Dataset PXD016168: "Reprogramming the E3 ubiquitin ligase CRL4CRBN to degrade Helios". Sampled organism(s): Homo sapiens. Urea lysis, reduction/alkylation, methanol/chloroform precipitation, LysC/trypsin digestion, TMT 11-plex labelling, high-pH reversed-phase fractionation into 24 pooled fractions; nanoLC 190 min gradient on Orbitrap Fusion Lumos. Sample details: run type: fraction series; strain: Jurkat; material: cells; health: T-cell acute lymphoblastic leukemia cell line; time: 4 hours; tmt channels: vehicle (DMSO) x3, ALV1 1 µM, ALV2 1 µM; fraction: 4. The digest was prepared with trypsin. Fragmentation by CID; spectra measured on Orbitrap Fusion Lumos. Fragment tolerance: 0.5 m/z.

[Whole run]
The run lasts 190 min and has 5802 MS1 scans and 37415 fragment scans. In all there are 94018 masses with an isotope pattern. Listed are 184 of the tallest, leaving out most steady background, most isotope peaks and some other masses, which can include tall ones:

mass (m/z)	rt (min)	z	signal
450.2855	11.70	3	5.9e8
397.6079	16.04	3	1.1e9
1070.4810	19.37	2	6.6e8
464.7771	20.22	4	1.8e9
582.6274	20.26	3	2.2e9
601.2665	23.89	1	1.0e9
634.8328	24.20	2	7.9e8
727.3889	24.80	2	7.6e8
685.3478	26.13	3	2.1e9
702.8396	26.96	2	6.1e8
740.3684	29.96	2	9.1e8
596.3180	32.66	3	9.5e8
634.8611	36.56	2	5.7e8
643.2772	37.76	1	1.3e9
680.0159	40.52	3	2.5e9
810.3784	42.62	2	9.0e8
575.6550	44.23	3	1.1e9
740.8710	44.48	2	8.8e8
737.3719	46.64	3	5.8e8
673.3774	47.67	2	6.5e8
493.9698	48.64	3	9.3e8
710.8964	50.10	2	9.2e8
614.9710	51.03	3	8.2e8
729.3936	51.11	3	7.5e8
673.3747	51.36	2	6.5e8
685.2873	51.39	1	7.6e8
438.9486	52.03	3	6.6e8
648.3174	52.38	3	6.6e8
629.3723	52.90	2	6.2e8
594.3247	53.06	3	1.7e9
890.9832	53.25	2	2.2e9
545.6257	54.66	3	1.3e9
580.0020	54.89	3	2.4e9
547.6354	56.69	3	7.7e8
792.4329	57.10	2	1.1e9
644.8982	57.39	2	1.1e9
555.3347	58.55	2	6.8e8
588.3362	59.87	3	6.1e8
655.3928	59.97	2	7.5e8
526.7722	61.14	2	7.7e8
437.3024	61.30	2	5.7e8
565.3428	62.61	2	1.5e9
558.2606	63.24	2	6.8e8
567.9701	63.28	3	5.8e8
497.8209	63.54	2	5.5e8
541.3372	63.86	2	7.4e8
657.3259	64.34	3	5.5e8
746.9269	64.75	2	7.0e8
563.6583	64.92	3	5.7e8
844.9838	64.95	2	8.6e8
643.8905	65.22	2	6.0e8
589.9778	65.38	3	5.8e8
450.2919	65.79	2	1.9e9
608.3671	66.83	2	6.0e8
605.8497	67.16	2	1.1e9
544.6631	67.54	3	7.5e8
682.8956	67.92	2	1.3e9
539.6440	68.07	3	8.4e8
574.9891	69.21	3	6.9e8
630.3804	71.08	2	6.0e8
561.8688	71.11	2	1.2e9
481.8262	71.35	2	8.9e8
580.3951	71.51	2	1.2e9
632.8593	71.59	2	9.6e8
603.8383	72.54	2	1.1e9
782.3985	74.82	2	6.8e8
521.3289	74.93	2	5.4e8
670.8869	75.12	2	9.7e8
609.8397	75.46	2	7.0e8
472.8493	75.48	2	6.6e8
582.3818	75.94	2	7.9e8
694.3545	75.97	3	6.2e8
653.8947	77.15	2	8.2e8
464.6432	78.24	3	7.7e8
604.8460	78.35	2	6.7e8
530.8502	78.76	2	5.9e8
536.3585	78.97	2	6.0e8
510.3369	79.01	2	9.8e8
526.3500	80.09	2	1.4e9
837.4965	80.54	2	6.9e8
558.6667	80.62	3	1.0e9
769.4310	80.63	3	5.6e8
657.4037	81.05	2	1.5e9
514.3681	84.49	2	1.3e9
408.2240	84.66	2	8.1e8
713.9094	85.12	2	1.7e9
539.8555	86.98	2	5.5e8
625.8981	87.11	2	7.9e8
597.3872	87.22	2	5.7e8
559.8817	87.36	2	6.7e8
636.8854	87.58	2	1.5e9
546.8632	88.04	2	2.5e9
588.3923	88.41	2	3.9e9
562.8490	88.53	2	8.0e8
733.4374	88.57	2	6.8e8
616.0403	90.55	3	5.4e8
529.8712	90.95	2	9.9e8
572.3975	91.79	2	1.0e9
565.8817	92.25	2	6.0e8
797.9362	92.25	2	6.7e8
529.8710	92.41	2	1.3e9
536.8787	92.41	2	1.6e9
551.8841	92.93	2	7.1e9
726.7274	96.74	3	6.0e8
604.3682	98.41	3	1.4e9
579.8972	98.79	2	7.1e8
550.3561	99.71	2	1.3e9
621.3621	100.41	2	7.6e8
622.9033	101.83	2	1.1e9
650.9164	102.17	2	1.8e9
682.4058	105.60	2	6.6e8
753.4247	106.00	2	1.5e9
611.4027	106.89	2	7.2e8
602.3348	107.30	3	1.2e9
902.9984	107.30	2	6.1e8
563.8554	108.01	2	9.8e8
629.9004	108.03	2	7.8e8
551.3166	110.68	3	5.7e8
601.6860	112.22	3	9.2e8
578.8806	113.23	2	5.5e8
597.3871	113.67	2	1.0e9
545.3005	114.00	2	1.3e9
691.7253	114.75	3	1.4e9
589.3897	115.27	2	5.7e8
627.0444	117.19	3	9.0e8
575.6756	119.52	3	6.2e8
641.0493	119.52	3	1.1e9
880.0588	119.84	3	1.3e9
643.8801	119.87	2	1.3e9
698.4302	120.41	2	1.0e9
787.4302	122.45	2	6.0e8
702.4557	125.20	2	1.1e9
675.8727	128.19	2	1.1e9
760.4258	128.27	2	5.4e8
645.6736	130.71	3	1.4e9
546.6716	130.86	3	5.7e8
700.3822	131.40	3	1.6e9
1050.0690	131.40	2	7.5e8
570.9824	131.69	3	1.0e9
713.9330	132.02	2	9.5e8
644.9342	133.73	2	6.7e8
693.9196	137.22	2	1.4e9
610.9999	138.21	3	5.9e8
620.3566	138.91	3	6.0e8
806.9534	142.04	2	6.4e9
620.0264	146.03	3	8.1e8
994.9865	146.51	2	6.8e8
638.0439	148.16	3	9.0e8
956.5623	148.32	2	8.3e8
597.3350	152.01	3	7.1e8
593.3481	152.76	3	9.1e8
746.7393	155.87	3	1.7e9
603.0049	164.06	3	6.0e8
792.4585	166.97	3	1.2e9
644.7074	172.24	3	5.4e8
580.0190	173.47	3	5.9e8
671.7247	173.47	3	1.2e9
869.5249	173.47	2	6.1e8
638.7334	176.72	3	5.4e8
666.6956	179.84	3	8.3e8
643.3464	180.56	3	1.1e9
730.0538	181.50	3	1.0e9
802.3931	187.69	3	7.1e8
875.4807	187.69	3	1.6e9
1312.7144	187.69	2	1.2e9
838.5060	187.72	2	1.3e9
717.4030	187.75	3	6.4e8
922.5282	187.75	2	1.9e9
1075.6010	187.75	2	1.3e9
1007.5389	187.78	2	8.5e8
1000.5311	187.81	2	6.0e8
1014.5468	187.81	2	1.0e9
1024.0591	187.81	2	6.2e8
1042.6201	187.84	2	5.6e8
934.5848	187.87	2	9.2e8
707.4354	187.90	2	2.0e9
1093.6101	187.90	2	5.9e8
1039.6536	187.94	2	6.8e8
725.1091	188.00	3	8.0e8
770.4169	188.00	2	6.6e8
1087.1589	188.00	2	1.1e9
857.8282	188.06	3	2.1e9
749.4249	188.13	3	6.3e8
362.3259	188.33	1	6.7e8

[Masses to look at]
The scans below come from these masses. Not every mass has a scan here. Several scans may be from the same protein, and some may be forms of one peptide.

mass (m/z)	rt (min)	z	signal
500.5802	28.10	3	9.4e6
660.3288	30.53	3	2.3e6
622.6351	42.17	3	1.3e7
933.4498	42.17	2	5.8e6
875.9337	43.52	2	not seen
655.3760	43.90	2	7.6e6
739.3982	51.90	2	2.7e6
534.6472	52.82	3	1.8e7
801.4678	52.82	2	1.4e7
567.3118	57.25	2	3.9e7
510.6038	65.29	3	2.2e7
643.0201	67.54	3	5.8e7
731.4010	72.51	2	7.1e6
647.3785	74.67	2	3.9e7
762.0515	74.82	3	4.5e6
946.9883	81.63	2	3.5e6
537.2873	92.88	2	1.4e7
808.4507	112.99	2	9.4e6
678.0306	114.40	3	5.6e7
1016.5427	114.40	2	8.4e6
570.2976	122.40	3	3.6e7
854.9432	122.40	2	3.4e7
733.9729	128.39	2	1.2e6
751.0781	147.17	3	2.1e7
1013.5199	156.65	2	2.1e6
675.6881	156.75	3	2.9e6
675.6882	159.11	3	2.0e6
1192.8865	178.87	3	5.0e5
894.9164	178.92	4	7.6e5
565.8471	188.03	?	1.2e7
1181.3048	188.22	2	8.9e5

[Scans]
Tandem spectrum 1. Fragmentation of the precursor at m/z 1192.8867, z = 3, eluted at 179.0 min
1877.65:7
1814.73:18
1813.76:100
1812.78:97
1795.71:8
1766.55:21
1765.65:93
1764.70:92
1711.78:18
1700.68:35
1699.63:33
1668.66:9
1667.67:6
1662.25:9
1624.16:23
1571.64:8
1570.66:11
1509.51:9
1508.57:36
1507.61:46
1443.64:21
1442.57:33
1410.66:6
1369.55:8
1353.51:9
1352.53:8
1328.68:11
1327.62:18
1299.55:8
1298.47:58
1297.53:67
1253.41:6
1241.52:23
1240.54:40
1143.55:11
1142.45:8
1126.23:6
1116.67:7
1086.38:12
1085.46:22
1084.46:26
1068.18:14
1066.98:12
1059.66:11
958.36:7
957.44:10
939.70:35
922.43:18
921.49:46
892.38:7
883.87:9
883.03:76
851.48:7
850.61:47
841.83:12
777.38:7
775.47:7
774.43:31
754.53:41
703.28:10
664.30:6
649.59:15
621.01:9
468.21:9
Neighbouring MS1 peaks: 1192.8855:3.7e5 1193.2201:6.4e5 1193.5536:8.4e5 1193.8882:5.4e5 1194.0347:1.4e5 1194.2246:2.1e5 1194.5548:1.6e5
Likeliest peptide: [TMT6plex]-TPQFAFYNEDQELPC[Carbamidomethyl]PLGPGEC[Carbamidomethyl]YELHVH, high
Source protein: Helicase MOV-10 (MOV10, Q9HCE1)
Peak assignments:
664.30  b9++
703.28  b4+
754.53  y13++
774.43  b5+
775.47  b5+ iso1
883.03  y15++
921.49  b6+
922.43  b6+ iso1
939.70  y16++
957.44  y7+
958.36  y7+ iso1
1068.18  y18++
1084.46  b7+
1085.46  b7+ iso1
1086.38  y8+
1143.55  y9+
1240.54  y10+
1241.52  y10+ iso1
1297.53  y11+
1298.47  y11+ iso1
1327.62  b9+
1410.66  y12+
1442.57  b10+
1443.64  b10+ iso1
1507.61  y13+
1508.57  y13+ iso1
1570.66  b11+
1571.64  b11+ iso1
1624.16  y27++
1662.25  b26++
1667.67  y14+
1699.63  b12+
1700.68  b12+ iso1
1711.78  b27++
1764.70  y15+
1765.65  y15+ iso1
1795.71  b13-NH3+
1812.78  b13+
1813.76  b13+ iso1
1877.65  y16+

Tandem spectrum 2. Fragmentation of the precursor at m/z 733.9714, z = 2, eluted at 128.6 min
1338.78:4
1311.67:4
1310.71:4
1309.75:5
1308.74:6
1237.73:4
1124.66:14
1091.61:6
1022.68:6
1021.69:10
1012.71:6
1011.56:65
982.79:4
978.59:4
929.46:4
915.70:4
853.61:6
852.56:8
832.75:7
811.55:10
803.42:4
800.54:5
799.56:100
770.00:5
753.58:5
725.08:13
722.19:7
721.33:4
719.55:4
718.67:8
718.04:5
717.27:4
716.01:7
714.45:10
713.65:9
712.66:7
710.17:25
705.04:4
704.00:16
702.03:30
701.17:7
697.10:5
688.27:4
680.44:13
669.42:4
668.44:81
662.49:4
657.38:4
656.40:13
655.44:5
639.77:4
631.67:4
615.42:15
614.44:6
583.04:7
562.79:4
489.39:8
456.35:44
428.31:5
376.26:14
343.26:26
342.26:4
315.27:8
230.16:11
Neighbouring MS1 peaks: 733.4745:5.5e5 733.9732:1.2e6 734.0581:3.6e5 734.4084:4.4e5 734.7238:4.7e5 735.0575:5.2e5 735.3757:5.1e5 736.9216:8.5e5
Likeliest peptide: [TMT6plex]-IIPDPNVIK[TMT6plex], high
Source protein: ATP-dependent RNA helicase DDX25 (DDX25, Q9UHL0)
Peak assignments:
315.27  a1+
343.26  b1+
376.26  y1+
428.31  a2+
456.35  b2+
489.39  y2+
668.44  b4+
669.42  b4+ iso1
725.08  precursor-H2O++
799.56  y5+
800.54  y5+ iso1
978.59  b7+
1011.56  y7+
1012.71  y7+ iso1
1091.61  b8+
1124.66  y8+

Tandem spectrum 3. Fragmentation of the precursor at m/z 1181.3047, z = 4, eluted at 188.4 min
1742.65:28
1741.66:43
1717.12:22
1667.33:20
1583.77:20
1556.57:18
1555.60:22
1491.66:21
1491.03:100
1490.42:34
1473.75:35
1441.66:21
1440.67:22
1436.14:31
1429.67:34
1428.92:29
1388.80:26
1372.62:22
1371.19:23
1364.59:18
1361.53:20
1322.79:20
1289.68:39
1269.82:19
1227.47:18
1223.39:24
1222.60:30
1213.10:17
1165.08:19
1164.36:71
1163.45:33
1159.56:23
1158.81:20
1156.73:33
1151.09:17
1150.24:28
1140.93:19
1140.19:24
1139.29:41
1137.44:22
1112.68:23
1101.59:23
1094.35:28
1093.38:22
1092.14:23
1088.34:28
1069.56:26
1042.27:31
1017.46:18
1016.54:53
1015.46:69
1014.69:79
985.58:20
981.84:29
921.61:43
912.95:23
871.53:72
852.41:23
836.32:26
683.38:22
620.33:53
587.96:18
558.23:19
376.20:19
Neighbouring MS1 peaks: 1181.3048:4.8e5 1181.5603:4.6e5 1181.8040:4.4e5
Likeliest peptide: [TMT6plex]-MAYQEYPNSQNWPEDTNFC[Carbamidomethyl]FQPEQVVDPIQTDPFK[TMT6plex] selected as M+1, very low; alternatively [TMT6plex]-MAYQEYPNSQNWPEDTN[Deamidated]FC[Carbamidomethyl]FQPEQVVDPIQTDPFK[TMT6plex], very low; alternatively [TMT6plex]-MAYQEYPN[Deamidated]SQNWPEDTNFC[Carbamidomethyl]FQPEQVVDPIQTDPFK[TMT6plex], very low; alternatively [TMT6plex]-MAYQEYPNSQN[Deamidated]WPEDTNFC[Carbamidomethyl]FQPEQVVDPIQTDPFK[TMT6plex], very low
Source protein: Microtubule-associated protein 4 (MAP4, P27816), if the peptide is right
Peak assignments, taking the likeliest candidate:
376.20  y1+
587.96  y8++
620.33  y3+
836.32  y5+
852.41  b5+
871.53  b12++
921.61  y14++
985.58  y15++
1112.68  b7+
1139.29  y17++
1213.10  y18++
1269.82  y19++
1289.68  y9+
1388.80  y10+
1440.67  b21++
1491.03  y23++
1555.60  b11+
1556.57  b11+ iso1
1583.77  y24++
1667.33  b25++
1717.12  b26++
1741.66  b12+
1742.65  b12+ iso1

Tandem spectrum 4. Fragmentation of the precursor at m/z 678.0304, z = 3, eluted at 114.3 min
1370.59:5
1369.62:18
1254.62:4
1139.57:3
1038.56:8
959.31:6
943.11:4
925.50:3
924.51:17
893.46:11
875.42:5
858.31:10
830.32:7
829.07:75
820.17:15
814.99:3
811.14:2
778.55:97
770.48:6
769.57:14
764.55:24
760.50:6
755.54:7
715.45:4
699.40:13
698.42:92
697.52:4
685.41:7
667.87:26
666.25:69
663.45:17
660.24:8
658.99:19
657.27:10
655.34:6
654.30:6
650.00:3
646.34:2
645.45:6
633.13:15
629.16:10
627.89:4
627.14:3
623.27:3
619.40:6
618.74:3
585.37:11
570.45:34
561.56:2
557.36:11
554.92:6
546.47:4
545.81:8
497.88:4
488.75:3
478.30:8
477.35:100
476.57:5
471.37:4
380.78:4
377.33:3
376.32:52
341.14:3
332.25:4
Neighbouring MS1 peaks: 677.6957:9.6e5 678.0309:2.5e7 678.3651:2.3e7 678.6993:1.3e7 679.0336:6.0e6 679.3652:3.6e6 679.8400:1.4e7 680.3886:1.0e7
Likeliest peptide: [TMT6plex]-QLNLPENTDDWTK[TMT6plex], high
Source protein: Sterile alpha motif domain-containing protein 9 (SAMD9, Q5K651)
Peak assignments:
332.25  y3++
376.32  y1+
377.33  y1+ iso1
471.37  b2+
477.35  y2+
478.30  y2+ iso1
488.75  y6-H2O++
497.88  y6++
545.81  y7-H2O++
554.92  y7++
557.36  a3+
570.45  b8++
585.37  b3+
627.89  b9++
645.45  y3-H2O+
658.99  y9-H2O++
663.45  y3+
667.87  y9++
685.41  b10++
698.42  b4+
699.40  b4+ iso1
715.45  y10-H2O++
760.50  y4-H2O+
769.57  b11-H2O++
778.55  b11++ or y4+
820.17  b12-H2O++
829.07  b12++
875.42  y5-H2O+
893.46  y5+
924.51  b6+
925.50  b6+ iso1
1038.56  b7+
1139.57  b8+
1254.62  b9+
1369.62  b10+
1370.59  b10+ iso1

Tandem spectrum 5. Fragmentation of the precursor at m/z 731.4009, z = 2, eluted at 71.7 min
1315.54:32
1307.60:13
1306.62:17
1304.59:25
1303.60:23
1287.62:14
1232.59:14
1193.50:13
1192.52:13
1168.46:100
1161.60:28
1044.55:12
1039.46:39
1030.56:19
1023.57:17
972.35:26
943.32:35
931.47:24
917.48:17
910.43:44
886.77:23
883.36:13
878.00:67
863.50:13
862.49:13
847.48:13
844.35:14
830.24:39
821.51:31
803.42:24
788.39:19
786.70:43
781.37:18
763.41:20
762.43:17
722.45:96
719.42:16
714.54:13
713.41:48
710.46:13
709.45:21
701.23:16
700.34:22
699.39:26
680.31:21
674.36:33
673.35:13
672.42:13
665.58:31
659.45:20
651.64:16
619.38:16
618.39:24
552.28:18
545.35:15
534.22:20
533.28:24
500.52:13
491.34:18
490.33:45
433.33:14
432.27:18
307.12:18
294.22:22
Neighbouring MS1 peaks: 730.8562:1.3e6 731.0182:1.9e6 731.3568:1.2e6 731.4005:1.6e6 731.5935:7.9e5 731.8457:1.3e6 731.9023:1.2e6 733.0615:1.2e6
Likeliest peptide: [TMT6plex]-AMLEEQLTAAR, high
Source protein: Protein Daple (CCDC88C, Q9P219)
Peak assignments:
432.27  b2+
545.35  b3+
659.45  y6+
674.36  b4+
722.45  precursor-H2O++
788.39  y7+
803.42  b5+
917.48  y8+
931.47  b6+
1030.56  y9+
1044.55  b7+
1161.60  y10+
1287.62  b10+

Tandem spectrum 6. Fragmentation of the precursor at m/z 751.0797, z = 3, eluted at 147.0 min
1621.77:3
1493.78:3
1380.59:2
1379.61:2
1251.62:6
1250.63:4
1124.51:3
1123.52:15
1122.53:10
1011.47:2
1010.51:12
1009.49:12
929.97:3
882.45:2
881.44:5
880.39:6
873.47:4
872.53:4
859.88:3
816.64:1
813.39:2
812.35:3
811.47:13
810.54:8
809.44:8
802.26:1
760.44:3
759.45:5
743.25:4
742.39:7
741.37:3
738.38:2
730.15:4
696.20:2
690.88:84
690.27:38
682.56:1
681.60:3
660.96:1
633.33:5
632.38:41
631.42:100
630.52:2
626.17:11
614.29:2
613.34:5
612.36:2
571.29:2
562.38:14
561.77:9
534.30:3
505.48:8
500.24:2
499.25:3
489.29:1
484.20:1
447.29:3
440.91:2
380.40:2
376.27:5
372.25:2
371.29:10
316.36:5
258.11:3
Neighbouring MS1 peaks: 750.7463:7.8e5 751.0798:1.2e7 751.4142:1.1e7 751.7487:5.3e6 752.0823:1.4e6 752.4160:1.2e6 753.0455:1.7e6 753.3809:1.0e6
Likeliest peptide: [TMT6plex]-YSDTIAELQELQPSAK[TMT6plex], high
Source protein: Citron Rho-interacting kinase (CIT, O14578)
Peak assignments:
316.36  y4++
376.27  y1+
380.40  y5++
447.29  y2+
534.30  y3+
561.77  b8++
626.17  b9++
631.42  y4+
632.38  y4+ iso1
690.27  b10++
741.37  y5-H2O+
742.39  y5-NH3+
743.25  y5-NH3+ iso1
759.45  y5+
809.44  b5+
872.53  y6+
880.39  b6+
1009.49  b7+
1122.53  b8+
1250.63  b9+
1379.61  b10+

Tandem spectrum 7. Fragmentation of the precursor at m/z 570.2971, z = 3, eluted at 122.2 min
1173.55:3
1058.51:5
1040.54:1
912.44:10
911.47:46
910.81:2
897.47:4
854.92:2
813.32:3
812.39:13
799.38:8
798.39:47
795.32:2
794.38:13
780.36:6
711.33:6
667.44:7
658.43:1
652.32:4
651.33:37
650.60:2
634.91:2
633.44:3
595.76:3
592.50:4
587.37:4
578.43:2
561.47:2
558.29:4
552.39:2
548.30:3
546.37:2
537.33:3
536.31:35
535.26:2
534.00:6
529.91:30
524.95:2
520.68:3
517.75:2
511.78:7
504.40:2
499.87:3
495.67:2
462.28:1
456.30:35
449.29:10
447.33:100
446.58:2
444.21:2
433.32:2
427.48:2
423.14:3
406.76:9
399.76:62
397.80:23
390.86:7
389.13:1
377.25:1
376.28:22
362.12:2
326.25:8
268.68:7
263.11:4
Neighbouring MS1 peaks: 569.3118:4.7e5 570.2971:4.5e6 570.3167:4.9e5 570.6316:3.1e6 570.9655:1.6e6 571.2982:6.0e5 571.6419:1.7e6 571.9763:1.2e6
Likeliest peptide: [TMT6plex]-GFNYTVFDC[Carbamidomethyl]K[TMT6plex], high
Source protein: Dynein axonemal assembly factor 10 (DNAAF10, Q96MX6)
Peak assignments:
268.68  y2++
326.25  y3++
376.28  y1+
377.25  y1+ iso1
397.80  b5-H2O++
399.76  y4++
406.76  b5++
447.33  b6-H2O++
449.29  y5++
456.30  b6++
499.87  y6++
529.91  b7++
536.31  y2+
537.33  y2+ iso1
548.30  b3+
587.37  b8++
651.33  y3+
652.32  y3+ iso1
667.44  b9++
711.33  b4+
780.36  y4-H2O+
794.38  b5-H2O+
795.32  b5-H2O+ iso1
798.39  y4+
799.38  y4+ iso1
812.39  b5+
813.32  b5+ iso1
897.47  y5+
911.47  b6+
912.44  b6+ iso1
1058.51  b7+
1173.55  b8+

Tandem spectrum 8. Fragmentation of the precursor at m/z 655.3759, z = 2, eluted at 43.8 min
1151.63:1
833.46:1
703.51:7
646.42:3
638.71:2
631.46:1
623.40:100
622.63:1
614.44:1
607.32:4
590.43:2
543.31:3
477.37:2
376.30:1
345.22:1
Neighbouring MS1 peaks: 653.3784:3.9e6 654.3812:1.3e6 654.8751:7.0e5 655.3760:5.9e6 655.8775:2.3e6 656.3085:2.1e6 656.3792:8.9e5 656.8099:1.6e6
Likeliest peptide: [TMT6plex]-DM[Oxidation]DIITK[TMT6plex], fairly high
Source protein: Pre-mRNA-splicing factor 18 (PRPF18, Q99633)
Peak assignments:
345.22  b1+
376.30  y1+
477.37  y2+
590.43  y3+
607.32  b3+
646.42  precursor-H2O++
703.51  y4+
833.46  b5+

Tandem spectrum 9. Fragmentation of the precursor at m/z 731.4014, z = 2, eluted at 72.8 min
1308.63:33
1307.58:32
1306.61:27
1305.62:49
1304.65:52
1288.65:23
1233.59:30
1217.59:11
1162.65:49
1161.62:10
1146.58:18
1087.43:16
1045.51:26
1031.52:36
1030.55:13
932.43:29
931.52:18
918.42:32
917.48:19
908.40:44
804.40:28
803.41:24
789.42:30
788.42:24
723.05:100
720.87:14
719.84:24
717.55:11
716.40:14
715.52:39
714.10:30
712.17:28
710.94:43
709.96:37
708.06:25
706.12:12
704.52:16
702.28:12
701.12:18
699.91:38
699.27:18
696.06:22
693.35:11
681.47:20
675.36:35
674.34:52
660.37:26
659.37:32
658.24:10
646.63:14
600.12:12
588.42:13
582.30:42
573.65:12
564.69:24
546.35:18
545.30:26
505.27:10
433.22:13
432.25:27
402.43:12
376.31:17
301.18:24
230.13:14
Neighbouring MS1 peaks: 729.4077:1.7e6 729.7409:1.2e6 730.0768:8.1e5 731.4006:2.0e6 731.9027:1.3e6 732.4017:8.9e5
The same precursor as scan 5. The peaks in common include that scan's b4+, b5+, b6+, y6+, y7+, y8+, y9+ and y10+.
Likeliest peptide: [TMT6plex]-AMLEEQLTAAR, high
Source protein: Protein Daple (CCDC88C, Q9P219)
Peak assignments:
301.18  b1+
432.25  b2+
545.30  b3+
659.37  y6+
674.34  b4+
788.42  y7+
803.41  b5+
917.48  y8+
931.52  b6+
1030.55  y9+
1161.62  y10+

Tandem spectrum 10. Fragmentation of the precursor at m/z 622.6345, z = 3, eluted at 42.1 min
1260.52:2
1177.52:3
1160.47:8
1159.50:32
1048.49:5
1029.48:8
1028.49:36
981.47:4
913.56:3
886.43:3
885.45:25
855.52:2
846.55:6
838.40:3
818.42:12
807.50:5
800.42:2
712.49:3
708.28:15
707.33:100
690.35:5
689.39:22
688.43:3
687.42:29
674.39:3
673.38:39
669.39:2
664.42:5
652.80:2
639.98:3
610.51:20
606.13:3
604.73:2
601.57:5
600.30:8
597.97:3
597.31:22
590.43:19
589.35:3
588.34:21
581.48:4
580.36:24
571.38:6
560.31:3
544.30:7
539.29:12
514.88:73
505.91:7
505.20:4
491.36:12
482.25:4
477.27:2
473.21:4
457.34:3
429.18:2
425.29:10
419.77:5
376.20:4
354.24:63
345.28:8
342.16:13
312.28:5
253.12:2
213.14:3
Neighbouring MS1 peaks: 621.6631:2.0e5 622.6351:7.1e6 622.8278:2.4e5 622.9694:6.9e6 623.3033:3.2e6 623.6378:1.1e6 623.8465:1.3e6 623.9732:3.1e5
Likeliest peptide: [TMT6plex]-QGEEPDYETYLHR, high
Source protein: ATP-dependent RNA helicase DDX25 (DDX25, Q9UHL0)
Peak assignments:
213.14  y3++
312.28  y2+
345.28  y5++
425.29  y3+
491.36  y7++
544.30  b3+
571.38  y4-NH3+
580.36  b8-H2O++
588.34  y4+
597.31  y9++
639.98  b9++
673.38  b4+
674.39  b4+ iso1
689.39  y5+
690.35  y5+ iso1
800.42  y6-H2O+
818.42  y6+
846.55  b12++
885.45  b6+
886.43  b6+ iso1
981.47  y7+
1048.49  b7+
1159.50  b8-H2O+
1177.52  b8+

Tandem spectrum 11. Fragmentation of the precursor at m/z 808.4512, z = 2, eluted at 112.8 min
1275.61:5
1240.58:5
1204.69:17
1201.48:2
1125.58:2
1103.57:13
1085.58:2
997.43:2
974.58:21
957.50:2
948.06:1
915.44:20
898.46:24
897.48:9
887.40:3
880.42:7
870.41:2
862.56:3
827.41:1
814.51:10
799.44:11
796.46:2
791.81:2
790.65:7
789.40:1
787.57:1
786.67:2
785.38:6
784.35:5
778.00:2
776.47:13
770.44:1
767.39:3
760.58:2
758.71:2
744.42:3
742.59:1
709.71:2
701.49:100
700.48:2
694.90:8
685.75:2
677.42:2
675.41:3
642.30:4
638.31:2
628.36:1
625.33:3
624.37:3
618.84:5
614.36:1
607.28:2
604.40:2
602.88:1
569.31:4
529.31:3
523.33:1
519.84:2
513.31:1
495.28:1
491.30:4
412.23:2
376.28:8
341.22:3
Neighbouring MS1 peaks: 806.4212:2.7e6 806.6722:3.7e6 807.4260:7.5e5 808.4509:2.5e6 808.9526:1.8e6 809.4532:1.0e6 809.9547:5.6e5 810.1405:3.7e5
Likeliest peptide: LNLATEC[Carbamidomethyl]LPLDK[TMT6plex], high
Source protein: tRNA methyltransferase 10 homolog C (TRMT10C, Q7L0Y3)
Peak assignments:
341.22  b3+
376.28  y1+
412.23  b4+
491.30  y2+
604.40  y3+
624.37  b6-H2O+
642.30  b6+
694.90  y10++
701.49  y4+
784.35  b7-H2O+
785.38  b7-NH3+
799.44  precursor-H2O++
814.51  y5+
887.40  a8+
897.48  b8-H2O+
898.46  b8-NH3+
915.44  b8+
974.58  y6+
1103.57  y7+
1125.58  b10+
1204.69  y8+
1240.58  b11+
1275.61  y9+

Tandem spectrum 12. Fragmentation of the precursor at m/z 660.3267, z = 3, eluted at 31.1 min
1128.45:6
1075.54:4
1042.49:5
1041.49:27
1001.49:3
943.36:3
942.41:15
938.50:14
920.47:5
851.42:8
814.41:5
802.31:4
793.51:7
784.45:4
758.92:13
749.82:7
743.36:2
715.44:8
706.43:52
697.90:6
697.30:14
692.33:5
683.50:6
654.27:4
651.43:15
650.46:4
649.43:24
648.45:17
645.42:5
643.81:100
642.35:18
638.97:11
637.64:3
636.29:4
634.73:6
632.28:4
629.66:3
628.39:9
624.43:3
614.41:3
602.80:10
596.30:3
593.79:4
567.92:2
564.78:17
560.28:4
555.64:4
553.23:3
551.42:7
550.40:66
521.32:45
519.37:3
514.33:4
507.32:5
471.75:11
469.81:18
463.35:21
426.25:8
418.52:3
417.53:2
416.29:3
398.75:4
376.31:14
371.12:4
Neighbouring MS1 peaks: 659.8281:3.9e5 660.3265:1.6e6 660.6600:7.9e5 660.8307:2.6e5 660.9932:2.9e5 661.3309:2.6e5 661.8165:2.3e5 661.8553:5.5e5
Likeliest peptide: [TMT6plex]-C[Carbamidomethyl]YTC[Carbamidomethyl]QVSN[Deamidated]SVSSK[TMT6plex], fairly high
Source protein: CD48 antigen (CD48, P09326)
Peak assignments:
376.31  y1+
426.25  y6++
463.35  y2+
469.81  y7++
471.75  b5++
519.37  y8++
521.32  b6++
550.40  y3+
551.42  y3+ iso1
553.23  b2+
564.78  b7++
636.29  b3-H2O+
649.43  y4+
650.46  y4+ iso1
706.43  b10-H2O++
715.44  b10++
758.92  b11++
814.41  b4+
851.42  y6+
920.47  y7-H2O+
938.50  y7+
942.41  b5+
943.36  b5+ iso1
1041.49  b6+
1042.49  b6+ iso1
1128.45  b7+

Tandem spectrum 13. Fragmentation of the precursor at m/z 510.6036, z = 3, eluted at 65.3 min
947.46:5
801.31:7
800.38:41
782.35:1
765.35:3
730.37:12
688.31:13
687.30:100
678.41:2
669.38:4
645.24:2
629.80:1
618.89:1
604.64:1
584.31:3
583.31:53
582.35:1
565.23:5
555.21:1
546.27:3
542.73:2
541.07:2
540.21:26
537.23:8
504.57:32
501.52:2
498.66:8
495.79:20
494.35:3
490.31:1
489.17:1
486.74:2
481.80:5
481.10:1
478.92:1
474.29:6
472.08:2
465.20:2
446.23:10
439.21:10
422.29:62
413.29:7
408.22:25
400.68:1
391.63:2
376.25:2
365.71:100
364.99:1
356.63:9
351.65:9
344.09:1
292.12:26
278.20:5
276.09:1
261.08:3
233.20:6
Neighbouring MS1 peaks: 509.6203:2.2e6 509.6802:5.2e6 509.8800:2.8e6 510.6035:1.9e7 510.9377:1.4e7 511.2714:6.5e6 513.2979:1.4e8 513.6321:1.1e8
Likeliest peptide: [TMT6plex]-TDHFIFTYTR, high
Source protein: Leucine-rich repeat-containing protein 42 (LRRC42, Q9Y546)
Peak assignments:
292.12  b3++
365.71  b4++
413.29  b5-H2O++
422.29  b5++
439.21  y3+
446.23  b2+
465.20  y7-H2O++
474.29  y7++
495.79  b6++
504.57  precursor-H2O+++
537.23  b7-H2O++
540.21  y4+
541.07  y4+ iso1
542.73  y8++
546.27  b7++
565.23  b3-H2O+
583.31  b3+
584.31  b3+ iso1
687.30  y5+
688.31  y5+ iso1
730.37  b4+
800.38  y6+
801.31  y6+ iso1
947.46  y7+

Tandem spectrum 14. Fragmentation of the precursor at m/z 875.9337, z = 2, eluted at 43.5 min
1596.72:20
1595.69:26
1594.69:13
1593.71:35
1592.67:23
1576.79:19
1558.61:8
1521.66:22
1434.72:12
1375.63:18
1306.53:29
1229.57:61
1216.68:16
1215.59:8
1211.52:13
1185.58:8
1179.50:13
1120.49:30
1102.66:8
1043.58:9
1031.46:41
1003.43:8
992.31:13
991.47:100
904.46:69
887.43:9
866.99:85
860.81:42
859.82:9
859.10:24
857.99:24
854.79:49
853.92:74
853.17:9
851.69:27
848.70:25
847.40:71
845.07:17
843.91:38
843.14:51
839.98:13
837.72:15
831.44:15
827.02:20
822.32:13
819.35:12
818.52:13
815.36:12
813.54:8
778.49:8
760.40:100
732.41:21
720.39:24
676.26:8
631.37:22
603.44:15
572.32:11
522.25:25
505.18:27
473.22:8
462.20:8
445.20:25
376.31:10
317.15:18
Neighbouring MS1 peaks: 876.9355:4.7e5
Likeliest peptide: [TMT6plex]-SQWESPSPTPSYR, high
Source protein: Pre-mRNA-splicing factor ATP-dependent RNA helicase PRP16 (DHX38, Q92620)
Peak assignments:
317.15  b1+
445.20  b2+
505.18  y4-NH3+
522.25  y4+
603.44  a3+
631.37  b3+
720.39  y6+
732.41  a4+
760.40  b4+
847.40  b5+
866.99  precursor-H2O++
887.43  y8-NH3+
904.46  y8+
991.47  y9+
992.31  y9+ iso1
1003.43  a7+
1031.46  b7+
1102.66  y10-H2O+
1120.49  y10+
1211.52  b9-H2O+
1229.57  b9+
1306.53  y11+
1434.72  y12+
1558.61  b12-H2O+
1576.79  b12+

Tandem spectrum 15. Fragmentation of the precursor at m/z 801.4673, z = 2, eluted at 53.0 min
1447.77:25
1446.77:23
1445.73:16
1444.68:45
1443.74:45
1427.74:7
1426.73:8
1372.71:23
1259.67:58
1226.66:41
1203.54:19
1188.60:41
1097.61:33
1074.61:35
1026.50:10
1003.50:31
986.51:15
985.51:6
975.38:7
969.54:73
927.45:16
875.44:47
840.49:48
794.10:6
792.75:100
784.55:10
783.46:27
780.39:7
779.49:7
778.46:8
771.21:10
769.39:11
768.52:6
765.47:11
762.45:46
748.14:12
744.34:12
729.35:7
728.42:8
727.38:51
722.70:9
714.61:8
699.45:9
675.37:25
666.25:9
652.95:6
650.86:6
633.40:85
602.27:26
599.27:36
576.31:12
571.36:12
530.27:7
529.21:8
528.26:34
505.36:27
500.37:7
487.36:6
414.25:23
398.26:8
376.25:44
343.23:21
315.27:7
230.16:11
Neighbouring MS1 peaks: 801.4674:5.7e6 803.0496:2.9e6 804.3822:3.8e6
Likeliest peptide: [TMT6plex]-LANAQLEGAEK[TMT6plex], high
Source protein: Protein Daple (CCDC88C, Q9P219)
Peak assignments:
315.27  a1+
343.23  b1+
376.25  y1+
414.25  b2+
487.36  y2-H2O+
500.37  a3+
505.36  y2+
528.26  b3+
529.21  b3+ iso1
571.36  a4+
576.31  y3+
599.27  b4+
633.40  y4+
699.45  a5+
727.38  b5+
728.42  b5+ iso1
744.34  y5-H2O+
762.45  y5+
792.75  precursor-H2O++
840.49  b6+
875.44  y6+
969.54  b7+
985.51  y7-H2O+
986.51  y7-NH3+
1003.50  y7+
1026.50  b8+
1074.61  y8+
1097.61  b9+
1188.60  y9+
1226.66  b10+
1259.67  y10+

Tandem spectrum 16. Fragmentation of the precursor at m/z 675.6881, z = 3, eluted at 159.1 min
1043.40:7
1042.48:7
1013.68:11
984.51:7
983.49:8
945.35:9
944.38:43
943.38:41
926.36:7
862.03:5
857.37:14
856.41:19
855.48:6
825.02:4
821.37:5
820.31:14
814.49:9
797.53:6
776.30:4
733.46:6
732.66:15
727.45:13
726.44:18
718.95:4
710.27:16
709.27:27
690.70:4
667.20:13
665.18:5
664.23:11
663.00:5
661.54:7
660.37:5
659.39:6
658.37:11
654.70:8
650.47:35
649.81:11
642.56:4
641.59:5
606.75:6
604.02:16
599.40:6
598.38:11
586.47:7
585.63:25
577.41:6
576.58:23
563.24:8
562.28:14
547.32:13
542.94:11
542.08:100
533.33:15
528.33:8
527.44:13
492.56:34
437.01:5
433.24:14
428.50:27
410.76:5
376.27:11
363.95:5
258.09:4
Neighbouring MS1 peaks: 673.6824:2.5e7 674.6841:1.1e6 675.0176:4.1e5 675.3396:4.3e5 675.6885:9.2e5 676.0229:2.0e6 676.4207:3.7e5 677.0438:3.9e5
Likeliest peptide: [TMT6plex]-ALLAQEQVSFFEEER, high
Source protein: Citron Rho-interacting kinase (CIT, O14578)
Peak assignments:
433.24  y3+
492.56  b7++
527.44  b3+
542.08  b8++
562.28  y4+
585.63  b9++ or y9++
598.38  b4+
650.47  y10++
709.27  y5+
726.44  b5+
732.66  b11++
855.48  b6+
856.41  y6+
943.38  y7+
983.49  b7+
1042.48  y8+

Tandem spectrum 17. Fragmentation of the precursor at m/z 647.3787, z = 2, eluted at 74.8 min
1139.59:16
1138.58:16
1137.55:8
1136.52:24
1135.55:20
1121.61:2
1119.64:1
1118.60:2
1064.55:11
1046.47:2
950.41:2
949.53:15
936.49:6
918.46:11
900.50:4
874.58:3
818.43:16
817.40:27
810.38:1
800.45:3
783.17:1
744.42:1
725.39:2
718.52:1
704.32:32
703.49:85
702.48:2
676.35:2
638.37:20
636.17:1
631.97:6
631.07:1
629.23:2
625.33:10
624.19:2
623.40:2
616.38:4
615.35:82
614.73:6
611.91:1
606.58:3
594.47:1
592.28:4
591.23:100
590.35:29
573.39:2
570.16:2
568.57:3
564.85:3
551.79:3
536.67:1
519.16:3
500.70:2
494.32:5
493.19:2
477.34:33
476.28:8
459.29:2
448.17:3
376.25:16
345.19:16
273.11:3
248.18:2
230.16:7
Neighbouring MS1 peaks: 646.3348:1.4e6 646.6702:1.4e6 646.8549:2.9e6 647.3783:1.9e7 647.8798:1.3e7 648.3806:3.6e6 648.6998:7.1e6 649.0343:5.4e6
Against scan 8, this peptide measures about 15.99 Da lighter. Recurring here: scan 8's b1+, y1+, y2+, y3+ and y4+. Moved by the same mass: scan 8's b3+ to 591.23, b5+ to 817.40.
Likeliest peptide: [TMT6plex]-DMDIITK[TMT6plex], high
Source protein: Pre-mRNA-splicing factor 18 (PRPF18, Q99633)
Peak assignments:
345.19  b1+
376.25  y1+
448.17  a2+
476.28  b2+
477.34  y2+
590.35  y3+
591.23  b3+
592.28  b3+ iso1
638.37  precursor-H2O++
703.49  y4+
800.45  y5-H2O+
817.40  b5+
900.50  b6-H2O+
918.46  b6+
949.53  y6+
950.41  y6+ iso1

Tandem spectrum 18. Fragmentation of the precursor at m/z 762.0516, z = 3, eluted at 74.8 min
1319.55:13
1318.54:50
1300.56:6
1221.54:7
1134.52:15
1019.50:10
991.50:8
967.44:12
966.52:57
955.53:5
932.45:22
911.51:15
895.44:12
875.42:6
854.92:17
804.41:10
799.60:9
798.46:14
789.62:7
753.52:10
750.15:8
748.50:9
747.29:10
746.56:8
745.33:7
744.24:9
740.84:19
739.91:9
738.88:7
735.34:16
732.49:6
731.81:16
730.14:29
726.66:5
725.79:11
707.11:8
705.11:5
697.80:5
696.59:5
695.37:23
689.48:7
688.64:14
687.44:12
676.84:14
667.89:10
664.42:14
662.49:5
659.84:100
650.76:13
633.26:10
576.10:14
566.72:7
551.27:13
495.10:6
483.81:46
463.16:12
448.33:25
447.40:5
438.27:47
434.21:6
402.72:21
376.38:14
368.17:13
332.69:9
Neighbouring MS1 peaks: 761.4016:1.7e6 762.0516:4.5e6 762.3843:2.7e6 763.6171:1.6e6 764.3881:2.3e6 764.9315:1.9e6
Likeliest peptide: [TMT6plex]-AHILAC[Carbamidomethyl]APSN[Deamidated]SGADLLC[Carbamidomethyl]QR, high
Source protein: Helicase MOV-10 (MOV10, Q9HCE1)
Peak assignments:
332.69  b4++
368.17  b5++
402.72  y6++
438.27  b2+
448.33  b6++
463.16  y3+
483.81  b7++
551.27  b3+
566.72  b9-H2O++
576.10  b9++ or y4+
633.26  b10++
650.76  y12-H2O++
659.84  y12++
664.42  b4+
667.89  b11-H2O++
676.84  b11++
695.37  y13++
731.81  b13-H2O++
735.34  b5+
740.84  b13++
798.46  b14++
804.41  y6+
854.92  b15++
875.42  y7+
895.44  b6+
911.51  b16++
932.45  y8+
966.52  b7+
967.44  b7+ iso1
991.50  b17++
1019.50  y9+
1134.52  y10+
1221.54  y11+
1300.56  y12-H2O+
1318.54  y12+
1319.55  y12+ iso1

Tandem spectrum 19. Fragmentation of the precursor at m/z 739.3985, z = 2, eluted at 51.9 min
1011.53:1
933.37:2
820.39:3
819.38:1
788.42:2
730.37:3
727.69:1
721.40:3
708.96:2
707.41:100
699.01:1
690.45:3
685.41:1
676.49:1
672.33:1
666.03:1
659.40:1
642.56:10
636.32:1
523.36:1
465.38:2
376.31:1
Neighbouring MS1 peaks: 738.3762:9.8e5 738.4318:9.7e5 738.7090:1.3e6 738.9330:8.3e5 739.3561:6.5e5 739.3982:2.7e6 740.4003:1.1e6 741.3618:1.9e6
Likeliest peptide: [TMT6plex]-AM[Oxidation]LEEQLTAAR, low
Source protein: Protein Daple (CCDC88C, Q9P219), if the peptide is right
Peak assignments:
642.56  y6-NH3+
690.45  b4+
730.37  precursor-H2O++

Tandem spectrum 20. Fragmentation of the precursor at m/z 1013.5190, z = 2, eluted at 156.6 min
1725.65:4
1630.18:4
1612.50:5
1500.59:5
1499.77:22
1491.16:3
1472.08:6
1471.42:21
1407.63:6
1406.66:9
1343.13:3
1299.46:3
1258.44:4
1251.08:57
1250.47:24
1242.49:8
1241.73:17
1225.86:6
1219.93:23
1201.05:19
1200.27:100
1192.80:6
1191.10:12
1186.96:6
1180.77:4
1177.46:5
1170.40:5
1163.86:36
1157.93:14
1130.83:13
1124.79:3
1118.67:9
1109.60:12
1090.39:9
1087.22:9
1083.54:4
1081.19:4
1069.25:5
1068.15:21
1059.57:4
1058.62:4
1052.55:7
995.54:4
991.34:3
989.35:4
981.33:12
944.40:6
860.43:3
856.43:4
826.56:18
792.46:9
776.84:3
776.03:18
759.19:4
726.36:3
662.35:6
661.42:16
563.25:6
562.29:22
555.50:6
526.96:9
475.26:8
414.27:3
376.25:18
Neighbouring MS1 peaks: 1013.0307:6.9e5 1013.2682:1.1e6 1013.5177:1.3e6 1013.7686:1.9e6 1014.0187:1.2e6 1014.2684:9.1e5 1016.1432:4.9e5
Likeliest peptide: [TMT6plex]-ALLAQEQ[Deamidated]VSFFEEER, very low; alternatively [TMT6plex]-ALLAQ[Deamidated]EQVSFFEEER, very low
Source protein: Citron Rho-interacting kinase (CIT, O14578), if the peptide is right
Peak assignments, taking the likeliest candidate:
414.27  b2+
562.29  y4+
563.25  y4+ iso1
726.36  b5+
856.43  y6+
1083.54  b8+
1499.77  y12+
1500.59  y12+ iso1
1725.65  y14+

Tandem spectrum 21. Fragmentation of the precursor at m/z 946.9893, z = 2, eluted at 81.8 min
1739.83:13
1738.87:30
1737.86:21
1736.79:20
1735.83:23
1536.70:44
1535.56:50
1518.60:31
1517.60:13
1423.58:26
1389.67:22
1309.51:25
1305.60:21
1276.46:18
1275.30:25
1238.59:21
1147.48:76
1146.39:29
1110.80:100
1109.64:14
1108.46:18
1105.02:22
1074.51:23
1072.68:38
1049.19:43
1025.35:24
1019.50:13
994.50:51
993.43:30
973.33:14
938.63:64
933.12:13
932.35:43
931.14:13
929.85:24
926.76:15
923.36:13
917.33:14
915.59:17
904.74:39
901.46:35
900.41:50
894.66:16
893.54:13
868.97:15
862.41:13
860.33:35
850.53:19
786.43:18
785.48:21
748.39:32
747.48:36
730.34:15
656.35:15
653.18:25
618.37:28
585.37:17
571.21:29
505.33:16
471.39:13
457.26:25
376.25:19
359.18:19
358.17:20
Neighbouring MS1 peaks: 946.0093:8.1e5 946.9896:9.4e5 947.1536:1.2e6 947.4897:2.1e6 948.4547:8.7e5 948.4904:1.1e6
Likeliest peptide: [TMT6plex]-QLNAEDMDEIEK[TMT6plex], high
Source protein: ATP-dependent RNA helicase DDX25 (DDX25, Q9UHL0)
Peak assignments:
358.17  b1+
376.25  y1+
471.39  b2+
505.33  y2+
585.37  b3+
618.37  y3+
656.35  b4+
730.34  y4-NH3+
747.48  y4+
785.48  b5+
862.41  y5+
900.41  b6+
901.46  b6+ iso1
993.43  y6+
1108.46  y7+
1109.64  y7+ iso1
1146.39  b8+
1517.60  b11+
1535.56  y11+
1536.70  y11+ iso1

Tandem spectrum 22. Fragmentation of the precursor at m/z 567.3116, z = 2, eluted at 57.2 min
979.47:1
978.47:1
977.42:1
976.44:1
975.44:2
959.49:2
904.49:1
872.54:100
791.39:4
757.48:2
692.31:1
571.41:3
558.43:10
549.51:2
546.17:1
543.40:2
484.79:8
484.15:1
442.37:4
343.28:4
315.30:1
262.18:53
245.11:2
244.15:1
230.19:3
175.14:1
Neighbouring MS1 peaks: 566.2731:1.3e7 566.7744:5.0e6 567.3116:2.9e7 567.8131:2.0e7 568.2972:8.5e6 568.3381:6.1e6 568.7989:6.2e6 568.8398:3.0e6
Likeliest peptide: [TMT6plex]-IVEWDSR, high
Source protein: CD48 antigen (CD48, P09326)
Peak assignments:
175.14  y1+
245.11  y2-NH3+
262.18  y2+
315.30  a1+
343.28  b1+
442.37  b2+
543.40  a3+
558.43  precursor-H2O++
571.41  b3+
757.48  b4+
791.39  y6+
872.54  b5+
959.49  b6+

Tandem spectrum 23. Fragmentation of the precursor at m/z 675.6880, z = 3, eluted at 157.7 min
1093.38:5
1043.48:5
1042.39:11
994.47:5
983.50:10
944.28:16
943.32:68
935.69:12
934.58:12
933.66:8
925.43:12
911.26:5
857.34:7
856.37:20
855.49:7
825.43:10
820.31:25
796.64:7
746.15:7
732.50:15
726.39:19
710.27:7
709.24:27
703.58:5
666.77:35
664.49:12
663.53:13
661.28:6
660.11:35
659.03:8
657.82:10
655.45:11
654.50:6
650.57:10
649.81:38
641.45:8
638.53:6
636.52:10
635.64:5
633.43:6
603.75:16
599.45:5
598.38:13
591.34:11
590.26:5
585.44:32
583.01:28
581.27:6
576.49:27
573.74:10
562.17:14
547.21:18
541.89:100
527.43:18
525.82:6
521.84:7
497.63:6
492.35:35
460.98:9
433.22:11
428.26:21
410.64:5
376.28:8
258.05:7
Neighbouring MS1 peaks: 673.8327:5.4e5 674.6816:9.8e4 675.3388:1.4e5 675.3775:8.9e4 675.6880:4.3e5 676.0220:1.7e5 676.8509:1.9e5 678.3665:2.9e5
Same precursor as scan 16. The peaks in common include scan 16's b8++, b11++, y3+, y4+, y5+, y6+, y7+ and y8+.
Likeliest peptide: [TMT6plex]-ALLAQEQVSFFEEER, high
Source protein: Citron Rho-interacting kinase (CIT, O14578)
Peak assignments:
433.22  y3+
492.35  b7++
521.84  y8++
527.43  b3+
541.89  b8++
562.17  y4+
585.44  b9++
598.38  b4+
599.45  b4+ iso1
649.81  b10-H2O++
709.24  y5+
710.27  y5+ iso1
726.39  b5+
732.50  b11++
855.49  b6+
856.37  y6+
857.34  y6+ iso1
943.32  y7+
944.28  y7+ iso1
983.50  b7+
1042.39  y8+
1043.48  y8+ iso1

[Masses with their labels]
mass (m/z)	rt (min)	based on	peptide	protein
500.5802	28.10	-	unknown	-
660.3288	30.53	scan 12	[TMT6plex]-C[Carbamidomethyl]YTC[Carbamidomethyl]QVSN[Deamidated]SVSSK[TMT6plex]	CD48
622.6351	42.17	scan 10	[TMT6plex]-QGEEPDYETYLHR	DDX25
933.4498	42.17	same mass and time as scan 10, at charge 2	[TMT6plex]-QGEEPDYETYLHR	DDX25
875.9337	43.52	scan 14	[TMT6plex]-SQWESPSPTPSYR	DHX38
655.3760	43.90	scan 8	[TMT6plex]-DM[Oxidation]DIITK[TMT6plex]	PRPF18
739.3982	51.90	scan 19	[TMT6plex]-AM[Oxidation]LEEQLTAAR (uncertain)	CCDC88C, if the peptide is right
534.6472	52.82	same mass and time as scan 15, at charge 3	[TMT6plex]-LANAQLEGAEK[TMT6plex]	CCDC88C
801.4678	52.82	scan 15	[TMT6plex]-LANAQLEGAEK[TMT6plex]	CCDC88C
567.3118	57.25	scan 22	[TMT6plex]-IVEWDSR	CD48
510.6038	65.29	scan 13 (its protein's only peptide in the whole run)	[TMT6plex]-TDHFIFTYTR	LRRC42 (rests on one peptide)
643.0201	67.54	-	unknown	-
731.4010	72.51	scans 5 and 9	[TMT6plex]-AMLEEQLTAAR	CCDC88C
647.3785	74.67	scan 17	[TMT6plex]-DMDIITK[TMT6plex]	PRPF18
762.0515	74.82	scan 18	[TMT6plex]-AHILAC[Carbamidomethyl]APSN[Deamidated]SGADLLC[Carbamidomethyl]QR	MOV10
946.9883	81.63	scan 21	[TMT6plex]-QLNAEDMDEIEK[TMT6plex]	DDX25
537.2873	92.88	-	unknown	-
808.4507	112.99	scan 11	LNLATEC[Carbamidomethyl]LPLDK[TMT6plex]	TRMT10C
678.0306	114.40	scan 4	[TMT6plex]-QLNLPENTDDWTK[TMT6plex]	SAMD9
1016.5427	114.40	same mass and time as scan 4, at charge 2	[TMT6plex]-QLNLPENTDDWTK[TMT6plex]	SAMD9
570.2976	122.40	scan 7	[TMT6plex]-GFNYTVFDC[Carbamidomethyl]K[TMT6plex]	DNAAF10
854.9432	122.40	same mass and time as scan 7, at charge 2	[TMT6plex]-GFNYTVFDC[Carbamidomethyl]K[TMT6plex]	DNAAF10
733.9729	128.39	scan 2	[TMT6plex]-IIPDPNVIK[TMT6plex]	DDX25
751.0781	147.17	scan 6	[TMT6plex]-YSDTIAELQELQPSAK[TMT6plex]	CIT
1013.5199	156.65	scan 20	[TMT6plex]-ALLAQEQ[Deamidated]VSFFEEER (only a guess)	CIT, if the peptide is right
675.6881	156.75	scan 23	[TMT6plex]-ALLAQEQVSFFEEER	CIT
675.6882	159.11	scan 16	[TMT6plex]-ALLAQEQVSFFEEER	CIT
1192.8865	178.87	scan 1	[TMT6plex]-TPQFAFYNEDQELPC[Carbamidomethyl]PLGPGEC[Carbamidomethyl]YELHVH	MOV10
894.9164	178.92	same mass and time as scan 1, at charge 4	[TMT6plex]-TPQFAFYNEDQELPC[Carbamidomethyl]PLGPGEC[Carbamidomethyl]YELHVH	MOV10
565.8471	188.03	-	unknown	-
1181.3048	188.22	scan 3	[TMT6plex]-MAYQEYPNSQNWPEDTNFC[Carbamidomethyl]FQPEQVVDPIQTDPFK[TMT6plex] selected as M+1 (only a guess)	MAP4, if the peptide is right

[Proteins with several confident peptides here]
- Scans 1 and 18: 2 peptides of Helicase MOV-10 (MOV10, Q9HCE1). These scans cover residues 174-201 and 548-566 of its 1003 residues.
- Scans 2, 10 and 21: 3 peptides of ATP-dependent RNA helicase DDX25 (DDX25, Q9UHL0). These scans cover residues 293-301, 419-431 and 469-480 of its 483 residues.
- Scans 5, 9 and 15: 2 peptides of Protein Daple (CCDC88C, Q9P219). These scans cover residues 364-374 and 808-818 of its 2028 residues. Scan 19 may belong here too.
- Scans 6, 16 and 23: 2 peptides of Citron Rho-interacting kinase (CIT, O14578). These scans cover residues 80-95 and 132-146 of its 2027 residues. Scan 20 may belong here too.
- Scans 12 and 22: 2 peptides of CD48 antigen (CD48, P09326). These scans cover residues 66-72 and 193-205 of its 243 residues.